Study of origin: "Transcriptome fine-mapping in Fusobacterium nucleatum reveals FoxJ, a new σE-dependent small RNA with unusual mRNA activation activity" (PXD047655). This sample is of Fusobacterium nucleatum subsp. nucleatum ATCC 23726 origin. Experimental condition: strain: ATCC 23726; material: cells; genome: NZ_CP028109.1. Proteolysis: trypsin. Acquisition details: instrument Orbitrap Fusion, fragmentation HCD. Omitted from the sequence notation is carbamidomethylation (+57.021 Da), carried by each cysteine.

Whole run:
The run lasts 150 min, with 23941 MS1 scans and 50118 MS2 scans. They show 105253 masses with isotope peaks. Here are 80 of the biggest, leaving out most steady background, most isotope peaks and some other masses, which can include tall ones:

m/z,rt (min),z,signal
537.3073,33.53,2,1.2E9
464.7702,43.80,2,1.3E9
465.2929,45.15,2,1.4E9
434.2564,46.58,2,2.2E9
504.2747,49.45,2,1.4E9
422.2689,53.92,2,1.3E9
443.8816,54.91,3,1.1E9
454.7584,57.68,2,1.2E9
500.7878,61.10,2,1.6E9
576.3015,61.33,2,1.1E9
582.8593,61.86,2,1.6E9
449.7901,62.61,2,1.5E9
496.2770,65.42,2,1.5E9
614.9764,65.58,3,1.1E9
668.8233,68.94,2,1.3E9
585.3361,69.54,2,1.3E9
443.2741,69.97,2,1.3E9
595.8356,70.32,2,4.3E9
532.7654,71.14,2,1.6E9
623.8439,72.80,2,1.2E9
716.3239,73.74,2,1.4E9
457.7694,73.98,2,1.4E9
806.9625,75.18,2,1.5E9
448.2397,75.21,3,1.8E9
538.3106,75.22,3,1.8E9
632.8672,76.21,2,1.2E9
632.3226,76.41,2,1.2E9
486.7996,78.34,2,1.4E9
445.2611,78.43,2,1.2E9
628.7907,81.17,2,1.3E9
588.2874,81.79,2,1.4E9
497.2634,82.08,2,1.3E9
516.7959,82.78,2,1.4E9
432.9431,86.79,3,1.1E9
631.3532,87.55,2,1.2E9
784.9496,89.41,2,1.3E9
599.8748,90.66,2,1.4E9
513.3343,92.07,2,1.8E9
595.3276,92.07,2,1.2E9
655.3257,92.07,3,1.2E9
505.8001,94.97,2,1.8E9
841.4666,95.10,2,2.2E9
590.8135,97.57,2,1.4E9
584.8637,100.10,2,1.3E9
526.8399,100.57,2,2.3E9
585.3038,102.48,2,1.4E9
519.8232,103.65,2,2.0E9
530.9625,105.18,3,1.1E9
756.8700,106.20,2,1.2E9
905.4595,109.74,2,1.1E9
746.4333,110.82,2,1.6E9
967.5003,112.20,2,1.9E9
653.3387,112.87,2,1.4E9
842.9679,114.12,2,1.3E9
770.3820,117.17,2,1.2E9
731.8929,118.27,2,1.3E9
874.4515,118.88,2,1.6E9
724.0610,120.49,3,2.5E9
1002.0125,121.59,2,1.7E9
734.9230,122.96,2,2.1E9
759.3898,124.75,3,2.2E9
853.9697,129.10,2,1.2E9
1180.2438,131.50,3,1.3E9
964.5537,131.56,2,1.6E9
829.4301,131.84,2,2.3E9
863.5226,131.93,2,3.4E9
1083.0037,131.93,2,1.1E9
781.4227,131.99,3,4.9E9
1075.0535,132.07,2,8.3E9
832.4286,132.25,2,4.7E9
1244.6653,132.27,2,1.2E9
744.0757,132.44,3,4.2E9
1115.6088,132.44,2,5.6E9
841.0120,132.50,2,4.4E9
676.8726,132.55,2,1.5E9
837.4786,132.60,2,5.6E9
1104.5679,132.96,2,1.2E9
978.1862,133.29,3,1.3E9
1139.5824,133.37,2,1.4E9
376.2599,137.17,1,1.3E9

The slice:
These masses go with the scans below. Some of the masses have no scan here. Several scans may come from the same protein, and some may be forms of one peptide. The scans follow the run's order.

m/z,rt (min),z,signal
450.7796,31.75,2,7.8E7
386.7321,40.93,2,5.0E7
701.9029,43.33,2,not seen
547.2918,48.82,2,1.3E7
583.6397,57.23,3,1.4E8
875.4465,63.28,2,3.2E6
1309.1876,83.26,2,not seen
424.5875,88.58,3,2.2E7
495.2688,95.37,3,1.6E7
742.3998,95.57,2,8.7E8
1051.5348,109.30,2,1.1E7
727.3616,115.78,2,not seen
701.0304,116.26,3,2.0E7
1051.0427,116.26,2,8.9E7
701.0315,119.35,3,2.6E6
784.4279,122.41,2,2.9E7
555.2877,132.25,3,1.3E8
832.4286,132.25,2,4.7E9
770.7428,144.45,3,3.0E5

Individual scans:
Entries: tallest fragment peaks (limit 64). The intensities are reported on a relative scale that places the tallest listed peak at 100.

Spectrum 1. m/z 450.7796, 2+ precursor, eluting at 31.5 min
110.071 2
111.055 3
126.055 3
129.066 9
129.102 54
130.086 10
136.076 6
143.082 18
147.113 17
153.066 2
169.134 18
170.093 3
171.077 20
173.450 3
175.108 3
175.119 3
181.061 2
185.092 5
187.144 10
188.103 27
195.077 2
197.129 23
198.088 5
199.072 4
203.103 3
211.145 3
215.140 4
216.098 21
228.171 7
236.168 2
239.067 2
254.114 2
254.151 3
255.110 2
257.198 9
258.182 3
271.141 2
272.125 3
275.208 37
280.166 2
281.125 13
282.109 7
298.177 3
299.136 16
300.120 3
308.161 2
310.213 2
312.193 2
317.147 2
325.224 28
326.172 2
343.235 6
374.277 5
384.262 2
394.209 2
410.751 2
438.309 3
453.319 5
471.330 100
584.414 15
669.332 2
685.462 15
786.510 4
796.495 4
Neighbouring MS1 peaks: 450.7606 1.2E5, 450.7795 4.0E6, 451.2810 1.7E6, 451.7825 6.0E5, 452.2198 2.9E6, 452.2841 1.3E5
Fragment matches: 147.113: y(1) +K | 275.208: y(2) +K | 374.277: y(3) +V | 471.330: y(4) +P | 236.168: y(4)++ | 584.414: y(5) +I | 685.462: y(6) +T | 343.235: y(6)++ | 786.510: y(7) +T | 216.098: b(2) +NT | 317.147: b(3) +T | 129.102: y(1)-H2O | 130.086: y(1)-NH3 | 257.198: y(2)-H2O | 258.182: y(2)-NH3 | 453.319: y(4)-H2O | 198.088: b(2)-H2O | 199.072: b(2)-NH3 | 299.136: b(3)-H2O | 300.120: b(3)-NH3 | 188.103: a(2) | 169.134: internal PV-CO | 175.108: internal TT-CO | 185.092: internal TT-H2O | 187.144: internal TI-CO | 197.129: internal PV | 203.103: internal TT | 211.145: internal IP | 215.140: internal TI | 228.171: internal VK | 310.213: internal IPV | 312.193: internal TIP | 325.224: internal PVK | 438.309: internal IPVK
Best match: NTTIPVKK
Estimated confidence: 99%
From: Chaperone protein DnaK (dnaK, Q8RH05)

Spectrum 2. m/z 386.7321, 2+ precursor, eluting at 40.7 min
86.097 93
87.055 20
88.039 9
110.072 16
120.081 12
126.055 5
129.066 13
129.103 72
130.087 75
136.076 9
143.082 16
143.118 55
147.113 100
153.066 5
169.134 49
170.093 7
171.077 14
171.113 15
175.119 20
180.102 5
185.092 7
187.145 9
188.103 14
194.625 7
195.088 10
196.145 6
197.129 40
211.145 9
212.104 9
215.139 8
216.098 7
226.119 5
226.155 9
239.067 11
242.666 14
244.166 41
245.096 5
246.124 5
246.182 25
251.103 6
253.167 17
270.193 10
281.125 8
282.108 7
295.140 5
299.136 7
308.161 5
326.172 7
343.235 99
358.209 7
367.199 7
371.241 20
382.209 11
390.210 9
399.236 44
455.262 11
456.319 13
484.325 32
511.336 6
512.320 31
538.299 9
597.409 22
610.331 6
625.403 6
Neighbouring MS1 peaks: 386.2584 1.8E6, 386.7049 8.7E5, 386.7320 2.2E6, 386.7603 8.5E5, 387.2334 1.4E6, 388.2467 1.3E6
Relative to scan 1, this peptide measures about 128.10 Da lighter. Recurring here: that scan's b(2) and y(1). Moved by the same mass: scan 1's y(3) to 246.182 (y(2) here), y(4) to 343.235 (y(3) here), y(5) to 456.319 (y(4) here).
Fragment matches: 147.113: y(1) +K | 246.182: y(2) +V | 343.235: y(3) +P | 456.319: y(4) +I | 216.098: b(2) +NT | 129.103: y(1)-H2O | 130.087: y(1)-NH3 | 299.136: b(3)-H2O | 87.055: a(1) | 188.103: a(2) | 86.097: immonium L/I
Best match: NTTIPVK
Estimated confidence: 75%
From: Chaperone protein DnaK (dnaK, Q8RH05), if the peptide is right

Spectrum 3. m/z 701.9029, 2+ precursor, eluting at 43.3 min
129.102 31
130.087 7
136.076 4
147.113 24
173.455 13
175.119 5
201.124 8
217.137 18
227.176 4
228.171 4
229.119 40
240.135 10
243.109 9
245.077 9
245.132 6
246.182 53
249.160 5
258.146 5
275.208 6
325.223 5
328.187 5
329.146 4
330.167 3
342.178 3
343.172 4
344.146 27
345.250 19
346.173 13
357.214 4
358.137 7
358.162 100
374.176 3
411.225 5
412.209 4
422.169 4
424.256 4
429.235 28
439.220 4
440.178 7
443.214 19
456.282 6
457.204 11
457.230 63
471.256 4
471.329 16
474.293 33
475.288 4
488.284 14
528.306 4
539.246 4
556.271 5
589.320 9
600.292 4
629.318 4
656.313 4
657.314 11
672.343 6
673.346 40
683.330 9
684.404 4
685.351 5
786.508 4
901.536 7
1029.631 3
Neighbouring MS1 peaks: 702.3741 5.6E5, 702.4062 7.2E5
Compared with scan 1, the neutral mass is about 502.25 Da heavier. Recurring here: scan 1's y(1), y(2), y(4) and y(7).
Fragment matches: 147.113: y(1) +K | 275.208: y(2) +K | 471.329: y(4) +PV | 786.508: y(7) +TTI | 901.536: y(8) +N[Deamidated] | 1029.631: y(9) +K | 245.132: b(2) +MI | 374.176: b(3) +E | 129.102: y(1)-H2O | 130.087: y(1)-NH3 | 217.137: a(2)
Best match: MIEKN[Deamidated]TTIPVKK
Estimated confidence: 90%
From: Chaperone protein DnaK (dnaK, Q8RH05)

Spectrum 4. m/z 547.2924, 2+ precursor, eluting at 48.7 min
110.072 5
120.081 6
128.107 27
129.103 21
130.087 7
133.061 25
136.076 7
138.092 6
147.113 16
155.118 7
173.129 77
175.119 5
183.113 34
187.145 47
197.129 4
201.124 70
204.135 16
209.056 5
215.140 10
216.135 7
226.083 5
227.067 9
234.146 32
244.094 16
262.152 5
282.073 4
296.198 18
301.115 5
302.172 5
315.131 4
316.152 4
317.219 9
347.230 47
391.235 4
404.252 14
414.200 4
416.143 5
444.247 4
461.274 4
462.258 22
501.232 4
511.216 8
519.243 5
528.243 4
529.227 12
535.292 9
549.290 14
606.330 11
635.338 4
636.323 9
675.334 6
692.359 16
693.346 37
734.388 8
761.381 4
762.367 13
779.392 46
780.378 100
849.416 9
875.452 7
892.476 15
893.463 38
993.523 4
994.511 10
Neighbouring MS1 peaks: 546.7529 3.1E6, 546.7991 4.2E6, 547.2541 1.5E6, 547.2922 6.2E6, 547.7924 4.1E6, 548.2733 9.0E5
Fragment matches: 147.113: y(1) +K | 234.146: y(2) +S | 347.230: y(3) +L | 462.258: y(4) +N[Deamidated] | 549.290: y(5) +S | 636.323: y(6) +S | 693.346: y(7) +G | 780.378: y(8) +S | 893.463: y(9) +I | 994.511: y(10) +T | 201.124: b(2) +VT | 129.103: y(1)-H2O | 130.087: y(1)-NH3 | 216.135: y(2)-H2O | 444.247: y(4)-H2O | 675.334: y(7)-H2O | 762.367: y(8)-H2O | 875.452: y(9)-H2O | 183.113: b(2)-H2O | 296.198: b(3)-H2O | 173.129: a(2) | 187.145: internal TI-CO | 197.129: internal TI-H2O | 215.140: internal TI | 302.172: internal TIS | 316.152: internal SN[Deamidated]L
Best match: VTISGSSN[Deamidated]LSK
Estimated confidence: 98%
From: Chaperone protein DnaK (dnaK, Q8RH05)

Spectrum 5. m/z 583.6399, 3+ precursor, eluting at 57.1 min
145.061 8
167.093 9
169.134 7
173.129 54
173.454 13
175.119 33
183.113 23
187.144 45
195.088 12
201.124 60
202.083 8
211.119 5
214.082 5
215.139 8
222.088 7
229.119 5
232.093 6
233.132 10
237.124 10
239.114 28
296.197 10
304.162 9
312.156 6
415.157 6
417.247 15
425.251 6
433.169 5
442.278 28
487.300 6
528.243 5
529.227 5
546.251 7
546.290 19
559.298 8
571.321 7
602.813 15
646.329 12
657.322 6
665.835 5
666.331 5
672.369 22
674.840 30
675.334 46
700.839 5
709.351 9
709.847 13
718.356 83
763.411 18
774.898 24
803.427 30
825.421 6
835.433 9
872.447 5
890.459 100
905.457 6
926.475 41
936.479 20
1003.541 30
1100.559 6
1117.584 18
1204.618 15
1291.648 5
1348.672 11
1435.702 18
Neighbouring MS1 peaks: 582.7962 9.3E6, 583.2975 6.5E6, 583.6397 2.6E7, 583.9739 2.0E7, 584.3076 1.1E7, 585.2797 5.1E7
Relative to scan 4, this peptide measures about 655.33 Da heavier. The peaks in common include scan 4's b(2). Moved by the same mass: that scan's y(4) to 1117.584 (y(9) here), y(5) to 1204.618 (y(10) here), y(6) to 1291.648 (y(11) here), y(7) to 1348.672 (y(12) here), y(8) to 1435.702 (y(13) here).
Fragment matches: 175.119: y(1) +R | 304.162: y(2) +E | 417.247: y(3) +I | 546.290: y(4) +E | 675.334: y(5) +E | 803.427: y(6) +K | 890.459: y(7) +S | 1003.541: y(8) +L | 1117.584: y(9) +N | 559.298: y(9)++ | 1204.618: y(10) +S | 602.813: y(10)++ | 1291.648: y(11) +S | 646.329: y(11)++ | 1348.672: y(12) +G | 674.840: y(12)++ | 1435.702: y(13) +S | 718.356: y(13)++ | 774.898: y(14)++ +I | 825.421: y(15)++ +T | 201.124: b(2) +VT | 657.322: y(5)-H2O | 872.447: y(7)-H2O | 1100.559: y(9)-NH3 | 665.835: y(12)-H2O++ | 666.331: y(12)-NH3++ | 709.351: y(13)-H2O++ | 709.847: y(13)-NH3++ | 183.113: b(2)-H2O | 296.197: b(3)-H2O | 173.129: a(2) | 145.061: internal SG | 187.144: internal TI-CO | 202.083: internal SN | 214.082: internal SGS-H2O | 215.139: internal TI | 232.093: internal SGS
Best match: VTISGSSNLSKEEIER
Estimated confidence: 99%
From: Chaperone protein DnaK (dnaK, Q8RH05)

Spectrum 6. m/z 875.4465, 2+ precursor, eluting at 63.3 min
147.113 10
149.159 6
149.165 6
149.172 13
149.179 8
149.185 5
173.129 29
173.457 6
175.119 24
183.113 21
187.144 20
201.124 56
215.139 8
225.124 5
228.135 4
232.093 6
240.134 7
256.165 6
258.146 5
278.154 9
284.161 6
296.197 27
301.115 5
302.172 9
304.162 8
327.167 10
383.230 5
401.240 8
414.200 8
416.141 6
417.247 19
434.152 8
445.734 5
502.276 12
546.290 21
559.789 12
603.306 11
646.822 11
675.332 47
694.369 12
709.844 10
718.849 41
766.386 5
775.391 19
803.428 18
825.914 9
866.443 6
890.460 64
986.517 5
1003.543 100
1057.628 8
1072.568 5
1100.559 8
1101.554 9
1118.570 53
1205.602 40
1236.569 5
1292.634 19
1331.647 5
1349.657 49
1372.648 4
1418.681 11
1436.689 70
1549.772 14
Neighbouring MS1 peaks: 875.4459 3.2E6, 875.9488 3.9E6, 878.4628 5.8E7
Against scan 5, this peptide measures about 0.98 Da heavier. The peaks in common include scan 5's y(1), y(2), y(3), y(4), y(5), y(6), y(7) and y(8). Shifted by that mass, divided by the ion's charge: scan 5's y(9) to 1118.570, y(9)++ to 559.789, y(10) to 1205.602, y(10)++ to 603.306, y(11) to 1292.634.
Fragment matches: 175.119: y(1) +R | 304.162: y(2) +E | 417.247: y(3) +I | 546.290: y(4) +E | 675.332: y(5) +E | 803.428: y(6) +K | 890.460: y(7) +S | 1003.543: y(8) +L | 502.276: y(8)++ | 1118.570: y(9) +N[Deamidated] | 559.789: y(9)++ | 1205.602: y(10) +S | 603.306: y(10)++ | 1292.634: y(11) +S | 646.822: y(11)++ | 1349.657: y(12) +G | 1436.689: y(13) +S | 718.849: y(13)++ | 1549.772: y(14) +I | 775.391: y(14)++ | 825.914: y(15)++ +T | 201.124: b(2) +VT | 401.240: b(4) +IS | 986.517: y(8)-NH3 | 1100.559: y(9)-H2O | 1101.554: y(9)-NH3 | 1331.647: y(12)-H2O | 1418.681: y(13)-H2O | 709.844: y(13)-H2O++ | 766.386: y(14)-H2O++ | 183.113: b(2)-H2O | 296.197: b(3)-H2O | 383.230: b(4)-H2O | 173.129: a(2) | 866.443: precursor-H2O++ | 187.144: internal TI-CO | 215.139: internal TI | 232.093: internal SGS | 240.134: internal KE-H2O | 258.146: internal KE | 284.161: internal TIS-H2O | 302.172: internal TIS
Best match: VTISGSSN[Deamidated]LSKEEIER
Estimated confidence: 99%
From: Chaperone protein DnaK (dnaK, Q8RH05)

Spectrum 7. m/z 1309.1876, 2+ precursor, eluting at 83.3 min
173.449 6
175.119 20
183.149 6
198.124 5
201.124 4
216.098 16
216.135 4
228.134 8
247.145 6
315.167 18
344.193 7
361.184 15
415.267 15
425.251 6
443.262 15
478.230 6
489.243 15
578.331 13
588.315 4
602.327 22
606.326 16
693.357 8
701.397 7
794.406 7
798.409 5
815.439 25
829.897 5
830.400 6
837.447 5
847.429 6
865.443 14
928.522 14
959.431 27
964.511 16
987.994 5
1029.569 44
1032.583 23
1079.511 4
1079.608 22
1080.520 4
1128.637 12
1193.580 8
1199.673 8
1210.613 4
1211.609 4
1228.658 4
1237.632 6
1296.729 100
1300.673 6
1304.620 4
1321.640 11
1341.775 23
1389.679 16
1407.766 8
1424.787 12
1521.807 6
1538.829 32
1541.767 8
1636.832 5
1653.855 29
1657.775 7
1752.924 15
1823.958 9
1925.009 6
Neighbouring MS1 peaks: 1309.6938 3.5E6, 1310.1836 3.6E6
Fragment matches: 175.119: y(1) +R | 361.184: y(3) +GE | 489.243: y(4) +Q | 602.327: y(5) +L | 701.397: y(6) +V | 815.439: y(7) +N | 928.522: y(8) +I | 1029.569: y(9) +T | 1128.637: y(10) +V | 1199.673: y(11) +A | 1296.729: y(12) +P | 1424.787: y(13) +Q | 1538.829: y(14) +N | 1653.855: y(15) +D | 1752.924: y(16) +V | 1823.958: y(17) +A | 1925.009: y(18) +T | 216.135: b(2) +KS | 344.193: b(3) +Q | 443.262: b(4) +V | 606.326: b(5) +Y | 693.357: b(6) +S | 794.406: b(7) +T | 865.443: b(8) +A | 964.511: b(9) +V | 1193.580: b(11) +DN | 1321.640: b(12) +Q | 798.409: y(7)-NH3 | 1407.766: y(13)-NH3 | 1521.807: y(14)-NH3 | 1636.832: y(15)-NH3 | 198.124: b(2)-H2O | 425.251: b(4)-H2O | 588.315: b(5)-H2O | 847.429: b(8)-H2O | 1304.620: b(12)-NH3 | 415.267: a(4) | 578.331: a(5) | 837.447: a(8) | 1300.673: precursor-NH3++ | 201.124: internal VT | 216.098: internal SQ | 228.134: internal QV | 315.167: internal SQV | 478.230: internal SQVY
Best match: KSQVYSTAVDNQPAVTINVLQGER
Estimated confidence: 99%
From: Chaperone protein DnaK (dnaK, Q8RH05)

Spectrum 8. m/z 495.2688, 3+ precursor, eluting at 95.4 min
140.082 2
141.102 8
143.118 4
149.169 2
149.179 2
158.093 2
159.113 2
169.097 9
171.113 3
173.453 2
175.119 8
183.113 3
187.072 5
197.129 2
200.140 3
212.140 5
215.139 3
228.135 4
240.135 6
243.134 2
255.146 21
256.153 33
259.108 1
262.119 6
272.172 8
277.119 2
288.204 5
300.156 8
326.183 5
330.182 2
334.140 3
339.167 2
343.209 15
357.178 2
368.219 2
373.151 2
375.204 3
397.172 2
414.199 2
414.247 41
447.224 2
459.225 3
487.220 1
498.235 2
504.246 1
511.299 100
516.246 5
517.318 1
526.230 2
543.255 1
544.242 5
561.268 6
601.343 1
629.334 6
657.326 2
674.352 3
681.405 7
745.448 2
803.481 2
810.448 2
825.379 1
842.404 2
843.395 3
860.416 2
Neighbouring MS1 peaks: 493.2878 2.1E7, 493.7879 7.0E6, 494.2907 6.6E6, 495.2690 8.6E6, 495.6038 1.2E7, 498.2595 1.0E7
Fragment matches: 175.119: y(1) +R | 272.172: y(2) +P | 343.209: y(3) +A | 414.247: y(4) +A | 511.299: y(5) +P | 256.153: y(5)++ | 681.405: y(7) +GI | 810.448: y(8) +E | 171.113: b(2) +LG | 300.156: b(3) +E | 447.224: b(4) +F | 561.268: b(5) +N | 674.352: b(6) +L | 860.416: b(8) +EG | 158.093: y(1)-NH3 | 255.146: y(2)-NH3 | 326.183: y(3)-NH3 | 543.255: b(5)-H2O | 544.242: b(5)-NH3 | 657.326: b(6)-NH3 | 842.404: b(8)-H2O | 843.395: b(8)-NH3 | 143.118: a(2) | 141.102: internal PA-CO | 169.097: internal PA | 187.072: internal GE | 200.140: internal NL-CO | 215.139: internal LE-CO | 228.135: internal NL | 240.135: internal PAA | 243.134: internal LE | 259.108: internal EF-H2O | 262.119: internal FN | 277.119: internal EF | 334.140: internal GEF | 339.167: internal NLE-H2O | 357.178: internal NLE | 375.204: internal FNL | 414.199: internal NLEG | 504.246: internal EFNL
Best match: LGEFNLEGIPAAPR
Estimated confidence: 99%
From: Chaperone protein DnaK (dnaK, Q8RH05)

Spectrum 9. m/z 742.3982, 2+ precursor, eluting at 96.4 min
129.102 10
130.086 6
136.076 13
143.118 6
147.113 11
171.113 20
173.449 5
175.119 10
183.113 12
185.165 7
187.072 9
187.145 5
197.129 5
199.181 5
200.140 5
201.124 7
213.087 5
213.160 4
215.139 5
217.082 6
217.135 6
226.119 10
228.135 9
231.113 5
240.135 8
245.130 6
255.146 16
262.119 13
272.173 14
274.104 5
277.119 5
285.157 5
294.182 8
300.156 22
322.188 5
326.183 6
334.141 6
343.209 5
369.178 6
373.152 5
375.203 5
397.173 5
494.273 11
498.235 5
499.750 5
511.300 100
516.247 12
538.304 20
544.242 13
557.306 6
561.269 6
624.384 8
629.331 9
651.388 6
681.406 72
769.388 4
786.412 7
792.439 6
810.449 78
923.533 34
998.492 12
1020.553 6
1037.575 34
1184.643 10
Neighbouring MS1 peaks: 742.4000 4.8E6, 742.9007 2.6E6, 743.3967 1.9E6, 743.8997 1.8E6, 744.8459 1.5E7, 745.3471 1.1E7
The same neutral mass as scan 8, at another charge. Recurring here: that scan's b(3), b(5), y(1), y(2), y(3), y(5), y(7) and y(8).
Fragment matches: 175.119: y(1) +R | 272.173: y(2) +P | 343.209: y(3) +A | 511.300: y(5) +PA | 624.384: y(6) +I | 681.406: y(7) +G | 810.449: y(8) +E | 923.533: y(9) +L | 1037.575: y(10) +N | 1184.643: y(11) +F | 171.113: b(2) +LG | 300.156: b(3) +E | 561.269: b(5) +FN | 255.146: y(2)-NH3 | 326.183: y(3)-NH3 | 494.273: y(5)-NH3 | 792.439: y(8)-H2O | 1020.553: y(10)-NH3 | 544.242: b(5)-NH3 | 143.118: a(2) | 187.072: internal GE | 200.140: internal NL-CO | 228.135: internal NL | 240.135: internal PAA | 262.119: internal FN | 277.119: internal EF | 334.141: internal GEF | 375.203: internal FNL
Best match: LGEFNLEGIPAAPR
Estimated confidence: 99%
From: Chaperone protein DnaK (dnaK, Q8RH05)

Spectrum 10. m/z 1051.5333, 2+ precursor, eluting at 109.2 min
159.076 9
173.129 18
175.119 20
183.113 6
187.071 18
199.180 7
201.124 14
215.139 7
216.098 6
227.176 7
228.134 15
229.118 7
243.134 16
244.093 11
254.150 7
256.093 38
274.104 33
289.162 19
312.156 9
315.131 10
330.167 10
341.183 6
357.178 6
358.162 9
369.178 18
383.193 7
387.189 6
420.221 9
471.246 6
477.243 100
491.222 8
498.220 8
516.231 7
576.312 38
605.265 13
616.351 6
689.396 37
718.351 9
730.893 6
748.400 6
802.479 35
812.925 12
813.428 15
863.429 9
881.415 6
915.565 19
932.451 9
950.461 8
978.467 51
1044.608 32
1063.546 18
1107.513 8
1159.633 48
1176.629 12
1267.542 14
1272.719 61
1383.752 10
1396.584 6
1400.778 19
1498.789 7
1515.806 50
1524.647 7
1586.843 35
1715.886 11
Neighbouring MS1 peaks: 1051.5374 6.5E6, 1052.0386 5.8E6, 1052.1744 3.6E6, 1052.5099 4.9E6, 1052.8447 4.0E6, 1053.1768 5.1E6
Fragment matches: 175.119: y(1) +R | 420.221: y(4) +GST | 477.243: y(5) +G | 576.312: y(6) +V | 689.396: y(7) +L | 802.479: y(8) +L | 915.565: y(9) +I | 1044.608: y(10) +E | 1159.633: y(11) +D | 1272.719: y(12) +I | 1400.778: y(13) +Q | 1515.806: y(14) +N[Deamidated] | 1586.843: y(15) +A | 1715.886: y(16) +E | 187.071: b(2) +DA | 274.104: b(3) +S | 387.189: b(4) +L | 516.231: b(5) +E | 1383.752: y(13)-NH3 | 1498.789: y(14)-NH3 | 256.093: b(3)-H2O | 369.178: b(4)-H2O | 498.220: b(5)-H2O | 159.076: a(2) | 173.129: internal SL-CO | 183.113: internal SL-H2O | 199.180: internal IL-CO | 201.124: internal SL | 215.139: internal LE-CO | 216.098: internal N[Deamidated]Q-CO | 227.176: internal IL | 229.118: internal ID | 243.134: internal LE | 244.093: internal N[Deamidated]Q | 312.156: internal SLE-H2O | 315.131: internal AN[Deamidated]Q | 330.167: internal SLE | 357.178: internal N[Deamidated]QI | 358.162: internal IDE | 471.246: internal IDEI
Best match: DASLEAN[Deamidated]QIDEILLVGGSTR
Estimated confidence: 99%
From: Chaperone protein DnaK (dnaK, Q8RH05)

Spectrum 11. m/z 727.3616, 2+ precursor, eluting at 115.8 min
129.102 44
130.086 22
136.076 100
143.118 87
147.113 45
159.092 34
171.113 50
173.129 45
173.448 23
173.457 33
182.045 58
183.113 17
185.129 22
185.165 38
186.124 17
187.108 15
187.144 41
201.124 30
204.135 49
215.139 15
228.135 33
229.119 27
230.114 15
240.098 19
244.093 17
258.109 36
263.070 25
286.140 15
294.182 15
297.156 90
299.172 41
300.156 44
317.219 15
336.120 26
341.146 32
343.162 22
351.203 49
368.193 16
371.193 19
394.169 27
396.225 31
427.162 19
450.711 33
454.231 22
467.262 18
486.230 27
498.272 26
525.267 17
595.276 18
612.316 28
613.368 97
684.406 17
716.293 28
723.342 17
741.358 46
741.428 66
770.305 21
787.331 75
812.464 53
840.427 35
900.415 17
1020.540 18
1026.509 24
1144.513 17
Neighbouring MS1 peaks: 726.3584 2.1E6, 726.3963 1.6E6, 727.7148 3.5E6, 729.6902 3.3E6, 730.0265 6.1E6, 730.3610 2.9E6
Fragment matches: 147.113: y(1) +K | 204.135: y(2) +G | 351.203: y(3) +F | 498.272: y(4) +F | 612.316: y(5) +N | 741.358: y(6) +E | 840.427: y(7) +V | 1026.509: y(8) +W | 171.113: b(2) +AV | 299.172: b(3) +Q | 129.102: y(1)-H2O | 130.086: y(1)-NH3 | 186.124: y(2)-H2O | 187.108: y(2)-NH3 | 723.342: y(6)-H2O | 143.118: a(2) | 343.162: internal VEN | 159.092: immonium W
Best match: AVQEWVENFFGK
Estimated confidence: 99%
From: Chaperone protein DnaK (dnaK, Q8RH05)

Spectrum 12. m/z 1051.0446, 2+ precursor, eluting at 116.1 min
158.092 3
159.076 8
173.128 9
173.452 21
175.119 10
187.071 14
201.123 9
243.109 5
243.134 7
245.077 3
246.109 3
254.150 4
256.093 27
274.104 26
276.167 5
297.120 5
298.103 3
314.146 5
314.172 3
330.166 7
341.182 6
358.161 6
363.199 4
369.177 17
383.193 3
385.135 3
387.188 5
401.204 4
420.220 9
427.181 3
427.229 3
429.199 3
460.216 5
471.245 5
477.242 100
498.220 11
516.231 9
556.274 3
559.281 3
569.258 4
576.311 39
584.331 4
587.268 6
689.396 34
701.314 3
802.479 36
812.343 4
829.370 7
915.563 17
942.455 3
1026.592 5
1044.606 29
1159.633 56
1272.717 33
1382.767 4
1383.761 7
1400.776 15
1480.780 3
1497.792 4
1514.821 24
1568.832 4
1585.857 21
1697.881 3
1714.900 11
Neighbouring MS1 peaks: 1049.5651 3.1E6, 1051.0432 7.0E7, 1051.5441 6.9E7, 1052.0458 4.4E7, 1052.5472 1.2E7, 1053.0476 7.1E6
Against scan 10, this peptide measures about 0.98 Da lighter. Recurring here: that scan's y(6), y(7), y(8), y(9), y(10), y(11), y(12) and y(13). Moved by the same mass: that scan's y(14) to 1514.821, y(15) to 1585.857, y(16) to 1714.900.
Fragment matches: 175.119: y(1) +R | 276.167: y(2) +T | 363.199: y(3) +S | 420.220: y(4) +G | 477.242: y(5) +G | 576.311: y(6) +V | 689.396: y(7) +L | 802.479: y(8) +L | 915.563: y(9) +I | 1044.606: y(10) +E | 1159.633: y(11) +D | 1272.717: y(12) +I | 1400.776: y(13) +Q | 1514.821: y(14) +N | 1585.857: y(15) +A | 1714.900: y(16) +E | 187.071: b(2) +DA | 274.104: b(3) +S | 387.188: b(4) +L | 516.231: b(5) +E | 587.268: b(6) +A | 701.314: b(7) +N | 829.370: b(8) +Q | 942.455: b(9) +I | 158.092: y(1)-NH3 | 460.216: y(5)-NH3 | 559.281: y(6)-NH3 | 1026.592: y(10)-H2O | 1382.767: y(13)-H2O | 1383.761: y(13)-NH3 | 1497.792: y(14)-NH3 | 1568.832: y(15)-NH3 | 1697.881: y(16)-NH3 | 256.093: b(3)-H2O | 369.177: b(4)-H2O | 498.220: b(5)-H2O | 569.258: b(6)-H2O | 812.343: b(8)-NH3 | 159.076: a(2) | 246.109: a(3) | 173.128: internal SL-CO | 201.123: internal SL | 243.109: internal NQ | 243.134: internal LE | 245.077: internal DE | 314.146: internal ANQ | 314.172: internal LEA | 330.166: internal SLE | 358.161: internal IDE | 401.204: internal ASLE | 427.229: internal ANQI | 471.245: internal IDEI
Best match: DASLEANQIDEILLVGGSTR
Estimated confidence: 99%
From: Chaperone protein DnaK (dnaK, Q8RH05)

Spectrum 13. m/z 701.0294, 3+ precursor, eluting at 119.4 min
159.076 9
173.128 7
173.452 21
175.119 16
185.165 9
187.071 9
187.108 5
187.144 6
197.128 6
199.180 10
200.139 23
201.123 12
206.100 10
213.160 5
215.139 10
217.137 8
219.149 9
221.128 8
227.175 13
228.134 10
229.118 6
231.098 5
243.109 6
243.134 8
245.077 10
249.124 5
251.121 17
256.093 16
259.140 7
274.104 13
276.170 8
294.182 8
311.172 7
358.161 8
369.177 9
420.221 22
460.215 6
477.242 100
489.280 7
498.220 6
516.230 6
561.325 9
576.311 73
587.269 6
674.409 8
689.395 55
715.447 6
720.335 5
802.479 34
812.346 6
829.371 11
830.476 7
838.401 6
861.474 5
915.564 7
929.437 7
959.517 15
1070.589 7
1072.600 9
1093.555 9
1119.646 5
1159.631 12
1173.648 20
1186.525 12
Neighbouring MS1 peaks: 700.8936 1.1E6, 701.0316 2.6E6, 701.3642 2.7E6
Same neutral mass as scan 12, in a different charge state, but 3 min later. Recurring here: scan 12's y(2), y(4), y(5), y(6), y(7), y(8), y(9) and y(11).
Fragment matches: 175.119: y(1) +R | 276.170: y(2) +T | 420.221: y(4) +GS | 477.242: y(5) +G | 576.311: y(6) +V | 689.395: y(7) +L | 802.479: y(8) +L | 915.564: y(9) +I | 1159.631: y(11) +DE | 187.071: b(2) +DA | 274.104: b(3) +S | 516.230: b(5) +LE | 587.269: b(6) +A | 829.371: b(8) +NQ | 1186.525: b(11) +IDE | 259.140: y(2)-NH3 | 460.215: y(5)-NH3 | 256.093: b(3)-H2O | 369.177: b(4)-H2O | 498.220: b(5)-H2O | 812.346: b(8)-NH3 | 159.076: a(2) | 173.128: internal SL-CO | 185.165: internal LV-CO | 199.180: internal IL-CO | 201.123: internal SL | 213.160: internal LV | 215.139: internal LE-CO | 227.175: internal IL | 229.118: internal ID | 243.109: internal NQ | 243.134: internal LE | 245.077: internal DE | 358.161: internal IDE
Best match: DASLEANQIDEILLVGGSTR
Estimated confidence: 99%
From: Chaperone protein DnaK (dnaK, Q8RH05)

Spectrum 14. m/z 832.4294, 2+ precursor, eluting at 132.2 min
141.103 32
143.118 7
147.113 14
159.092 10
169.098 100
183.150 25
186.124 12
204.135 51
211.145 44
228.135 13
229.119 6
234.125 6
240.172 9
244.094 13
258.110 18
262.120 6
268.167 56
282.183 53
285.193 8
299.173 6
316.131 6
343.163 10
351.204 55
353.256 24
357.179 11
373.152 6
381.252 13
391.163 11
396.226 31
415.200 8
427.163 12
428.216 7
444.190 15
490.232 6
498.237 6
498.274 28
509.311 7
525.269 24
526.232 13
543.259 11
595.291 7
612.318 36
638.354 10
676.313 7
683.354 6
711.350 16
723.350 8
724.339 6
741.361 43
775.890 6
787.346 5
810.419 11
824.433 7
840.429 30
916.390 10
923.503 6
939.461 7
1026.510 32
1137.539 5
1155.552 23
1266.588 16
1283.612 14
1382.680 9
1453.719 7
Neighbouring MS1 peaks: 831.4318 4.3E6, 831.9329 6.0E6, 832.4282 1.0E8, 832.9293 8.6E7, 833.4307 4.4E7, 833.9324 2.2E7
Relative to scan 11, the neutral mass is about 210.14 Da heavier. Recurring here: that scan's y(1), y(2), y(3), y(4), y(5), y(6), y(7) and y(8). Shifted by that mass: that scan's b(2) to 381.252 (b(4) here), b(3) to 509.311 (b(5) here).
Fragment matches: 147.113: y(1) +K | 204.135: y(2) +G | 351.204: y(3) +F | 498.274: y(4) +F | 612.318: y(5) +N | 741.361: y(6) +E | 840.429: y(7) +V | 1026.510: y(8) +W | 1155.552: y(9) +E | 1283.612: y(10) +Q | 1382.680: y(11) +V | 1453.719: y(12) +A | 775.890: y(13)++ +P | 211.145: b(2) +IP | 282.183: b(3) +A | 381.252: b(4) +V | 509.311: b(5) +Q | 638.354: b(6) +E | 824.433: b(7) +W | 923.503: b(8) +V | 186.124: y(2)-H2O | 595.291: y(5)-NH3 | 723.350: y(6)-H2O | 724.339: y(6)-NH3 | 1137.539: y(9)-H2O | 1266.588: y(10)-NH3 | 183.150: a(2) | 353.256: a(4) | 141.103: internal PA-CO | 169.098: internal PA | 228.135: internal VQ | 229.119: internal VE | 234.125: internal NF-CO | 244.094: internal EN | 258.110: internal QE | 262.120: internal NF | 268.167: internal PAV | 299.173: internal AVQ | 316.131: internal EW | 343.163: internal VEN | 357.179: internal VQE | 373.152: internal ENF-H2O | 391.163: internal ENF | 396.226: internal PAVQ | 415.200: internal EWV | 428.216: internal AVQE | 444.190: internal QEW | 490.232: internal VENF | 525.269: internal PAVQE | 543.259: internal VQEW | 711.350: internal PAVQEW | 159.092: immonium W
Best match: IPAVQEWVENFFGK
Estimated confidence: 99%
From: Chaperone protein DnaK (dnaK, Q8RH05)

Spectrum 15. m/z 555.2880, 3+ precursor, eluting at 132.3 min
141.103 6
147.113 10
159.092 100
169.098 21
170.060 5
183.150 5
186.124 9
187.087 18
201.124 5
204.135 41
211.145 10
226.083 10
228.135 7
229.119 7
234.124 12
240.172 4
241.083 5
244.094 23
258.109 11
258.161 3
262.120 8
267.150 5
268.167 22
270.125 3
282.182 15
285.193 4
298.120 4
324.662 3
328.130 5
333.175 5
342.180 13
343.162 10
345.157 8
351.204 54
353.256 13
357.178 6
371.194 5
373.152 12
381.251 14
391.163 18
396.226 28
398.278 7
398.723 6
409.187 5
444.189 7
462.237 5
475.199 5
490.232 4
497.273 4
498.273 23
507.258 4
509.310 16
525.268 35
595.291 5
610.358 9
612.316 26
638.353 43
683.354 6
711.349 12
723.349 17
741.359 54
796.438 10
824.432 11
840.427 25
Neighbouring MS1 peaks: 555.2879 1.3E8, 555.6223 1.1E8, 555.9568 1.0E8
The same neutral mass as scan 14, in a different charge state and at about the same time. Recurring here: that scan's b(7), y(1), y(2), y(3), y(4), y(5), y(6) and y(7).
Fragment matches: 147.113: y(1) +K | 204.135: y(2) +G | 351.204: y(3) +F | 498.273: y(4) +F | 612.316: y(5) +N | 741.359: y(6) +E | 840.427: y(7) +V | 211.145: b(2) +IP | 282.182: b(3) +A | 381.251: b(4) +V | 509.310: b(5) +Q | 638.353: b(6) +E | 824.432: b(7) +W | 186.124: y(2)-H2O | 595.291: y(5)-NH3 | 723.349: y(6)-H2O | 183.150: a(2) | 353.256: a(4) | 610.358: a(6) | 796.438: a(7) | 141.103: internal PA-CO | 169.098: internal PA | 201.124: internal VE-CO | 226.083: internal EN-H2O | 228.135: internal VQ | 229.119: internal VE | 234.124: internal NF-CO | 244.094: internal EN | 258.109: internal QE | 262.120: internal NF | 268.167: internal PAV | 343.162: internal VEN | 357.178: internal VQE | 373.152: internal ENF-H2O | 391.163: internal ENF | 396.226: internal PAVQ | 409.187: internal NFF | 444.189: internal QEW | 490.232: internal VENF | 525.268: internal PAVQE | 711.349: internal PAVQEW | 159.092: immonium W
Best match: IPAVQEWVENFFGK
Estimated confidence: 99%
From: Chaperone protein DnaK (dnaK, Q8RH05)

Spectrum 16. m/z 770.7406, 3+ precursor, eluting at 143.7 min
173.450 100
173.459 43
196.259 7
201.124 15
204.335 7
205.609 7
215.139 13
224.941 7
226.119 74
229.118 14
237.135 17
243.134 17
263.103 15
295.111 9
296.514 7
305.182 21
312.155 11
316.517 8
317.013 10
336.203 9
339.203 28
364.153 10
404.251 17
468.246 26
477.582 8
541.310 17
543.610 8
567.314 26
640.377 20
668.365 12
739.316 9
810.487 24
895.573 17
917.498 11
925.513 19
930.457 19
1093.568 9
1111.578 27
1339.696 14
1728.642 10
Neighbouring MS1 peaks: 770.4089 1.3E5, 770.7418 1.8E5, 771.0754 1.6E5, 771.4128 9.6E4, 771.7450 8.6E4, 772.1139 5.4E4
Fragment matches: 305.182: y(3) +SAK | 404.251: y(4) +V | 541.310: y(5) +H | 640.377: y(6) +V | 810.487: y(8) +GI | 925.513: y(9) +N[Deamidated] | 1111.578: y(11) +DA | 1339.696: y(13) +DI | 201.124: y(2)-NH3 | 1093.568: y(11)-H2O | 336.203: internal VHV | 339.203: internal PQI | 364.153: internal TFD | 468.246: internal PQIE | 567.314: internal PQIEV | 668.365: internal PQIEVT
Best match: GVPQIEVTFDIDAN[Deamidated]GIVHVSAK
Estimated confidence: 90%
From: Chaperone protein DnaK (dnaK, Q8RH05)

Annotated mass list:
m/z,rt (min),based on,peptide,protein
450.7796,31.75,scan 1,NTTIPVKK,dnaK
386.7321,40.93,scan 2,NTTIPVK (uncertain),"dnaK, if the peptide is right"
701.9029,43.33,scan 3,MIEKN[Deamidated]TTIPVKK,dnaK
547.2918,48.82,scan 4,VTISGSSN[Deamidated]LSK,dnaK
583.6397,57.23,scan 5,VTISGSSNLSKEEIER,dnaK
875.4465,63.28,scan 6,VTISGSSN[Deamidated]LSKEEIER,dnaK
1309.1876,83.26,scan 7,KSQVYSTAVDNQPAVTINVLQGER,dnaK
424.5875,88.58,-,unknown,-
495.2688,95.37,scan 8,LGEFNLEGIPAAPR,dnaK
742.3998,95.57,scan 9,LGEFNLEGIPAAPR,dnaK
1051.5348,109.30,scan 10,DASLEAN[Deamidated]QIDEILLVGGSTR,dnaK
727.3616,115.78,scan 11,AVQEWVENFFGK,dnaK
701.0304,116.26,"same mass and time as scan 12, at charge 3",DASLEANQIDEILLVGGSTR,dnaK
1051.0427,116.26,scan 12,DASLEANQIDEILLVGGSTR,dnaK
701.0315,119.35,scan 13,DASLEANQIDEILLVGGSTR,dnaK
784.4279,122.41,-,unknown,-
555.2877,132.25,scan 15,IPAVQEWVENFFGK,dnaK
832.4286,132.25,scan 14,IPAVQEWVENFFGK,dnaK
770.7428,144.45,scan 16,GVPQIEVTFDIDAN[Deamidated]GIVHVSAK,dnaK

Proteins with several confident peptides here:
- Scans 1, 3, 4, 5, 6, 7, 8, 9, 10, 11, 12, 13, 14, 15 and 16: 10 peptides of Chaperone protein DnaK (dnaK, Q8RH05). These scans cover residues 297-330, 382-416, 425-460 and 470-485 of its 607 residues. Scan 2 may belong here too.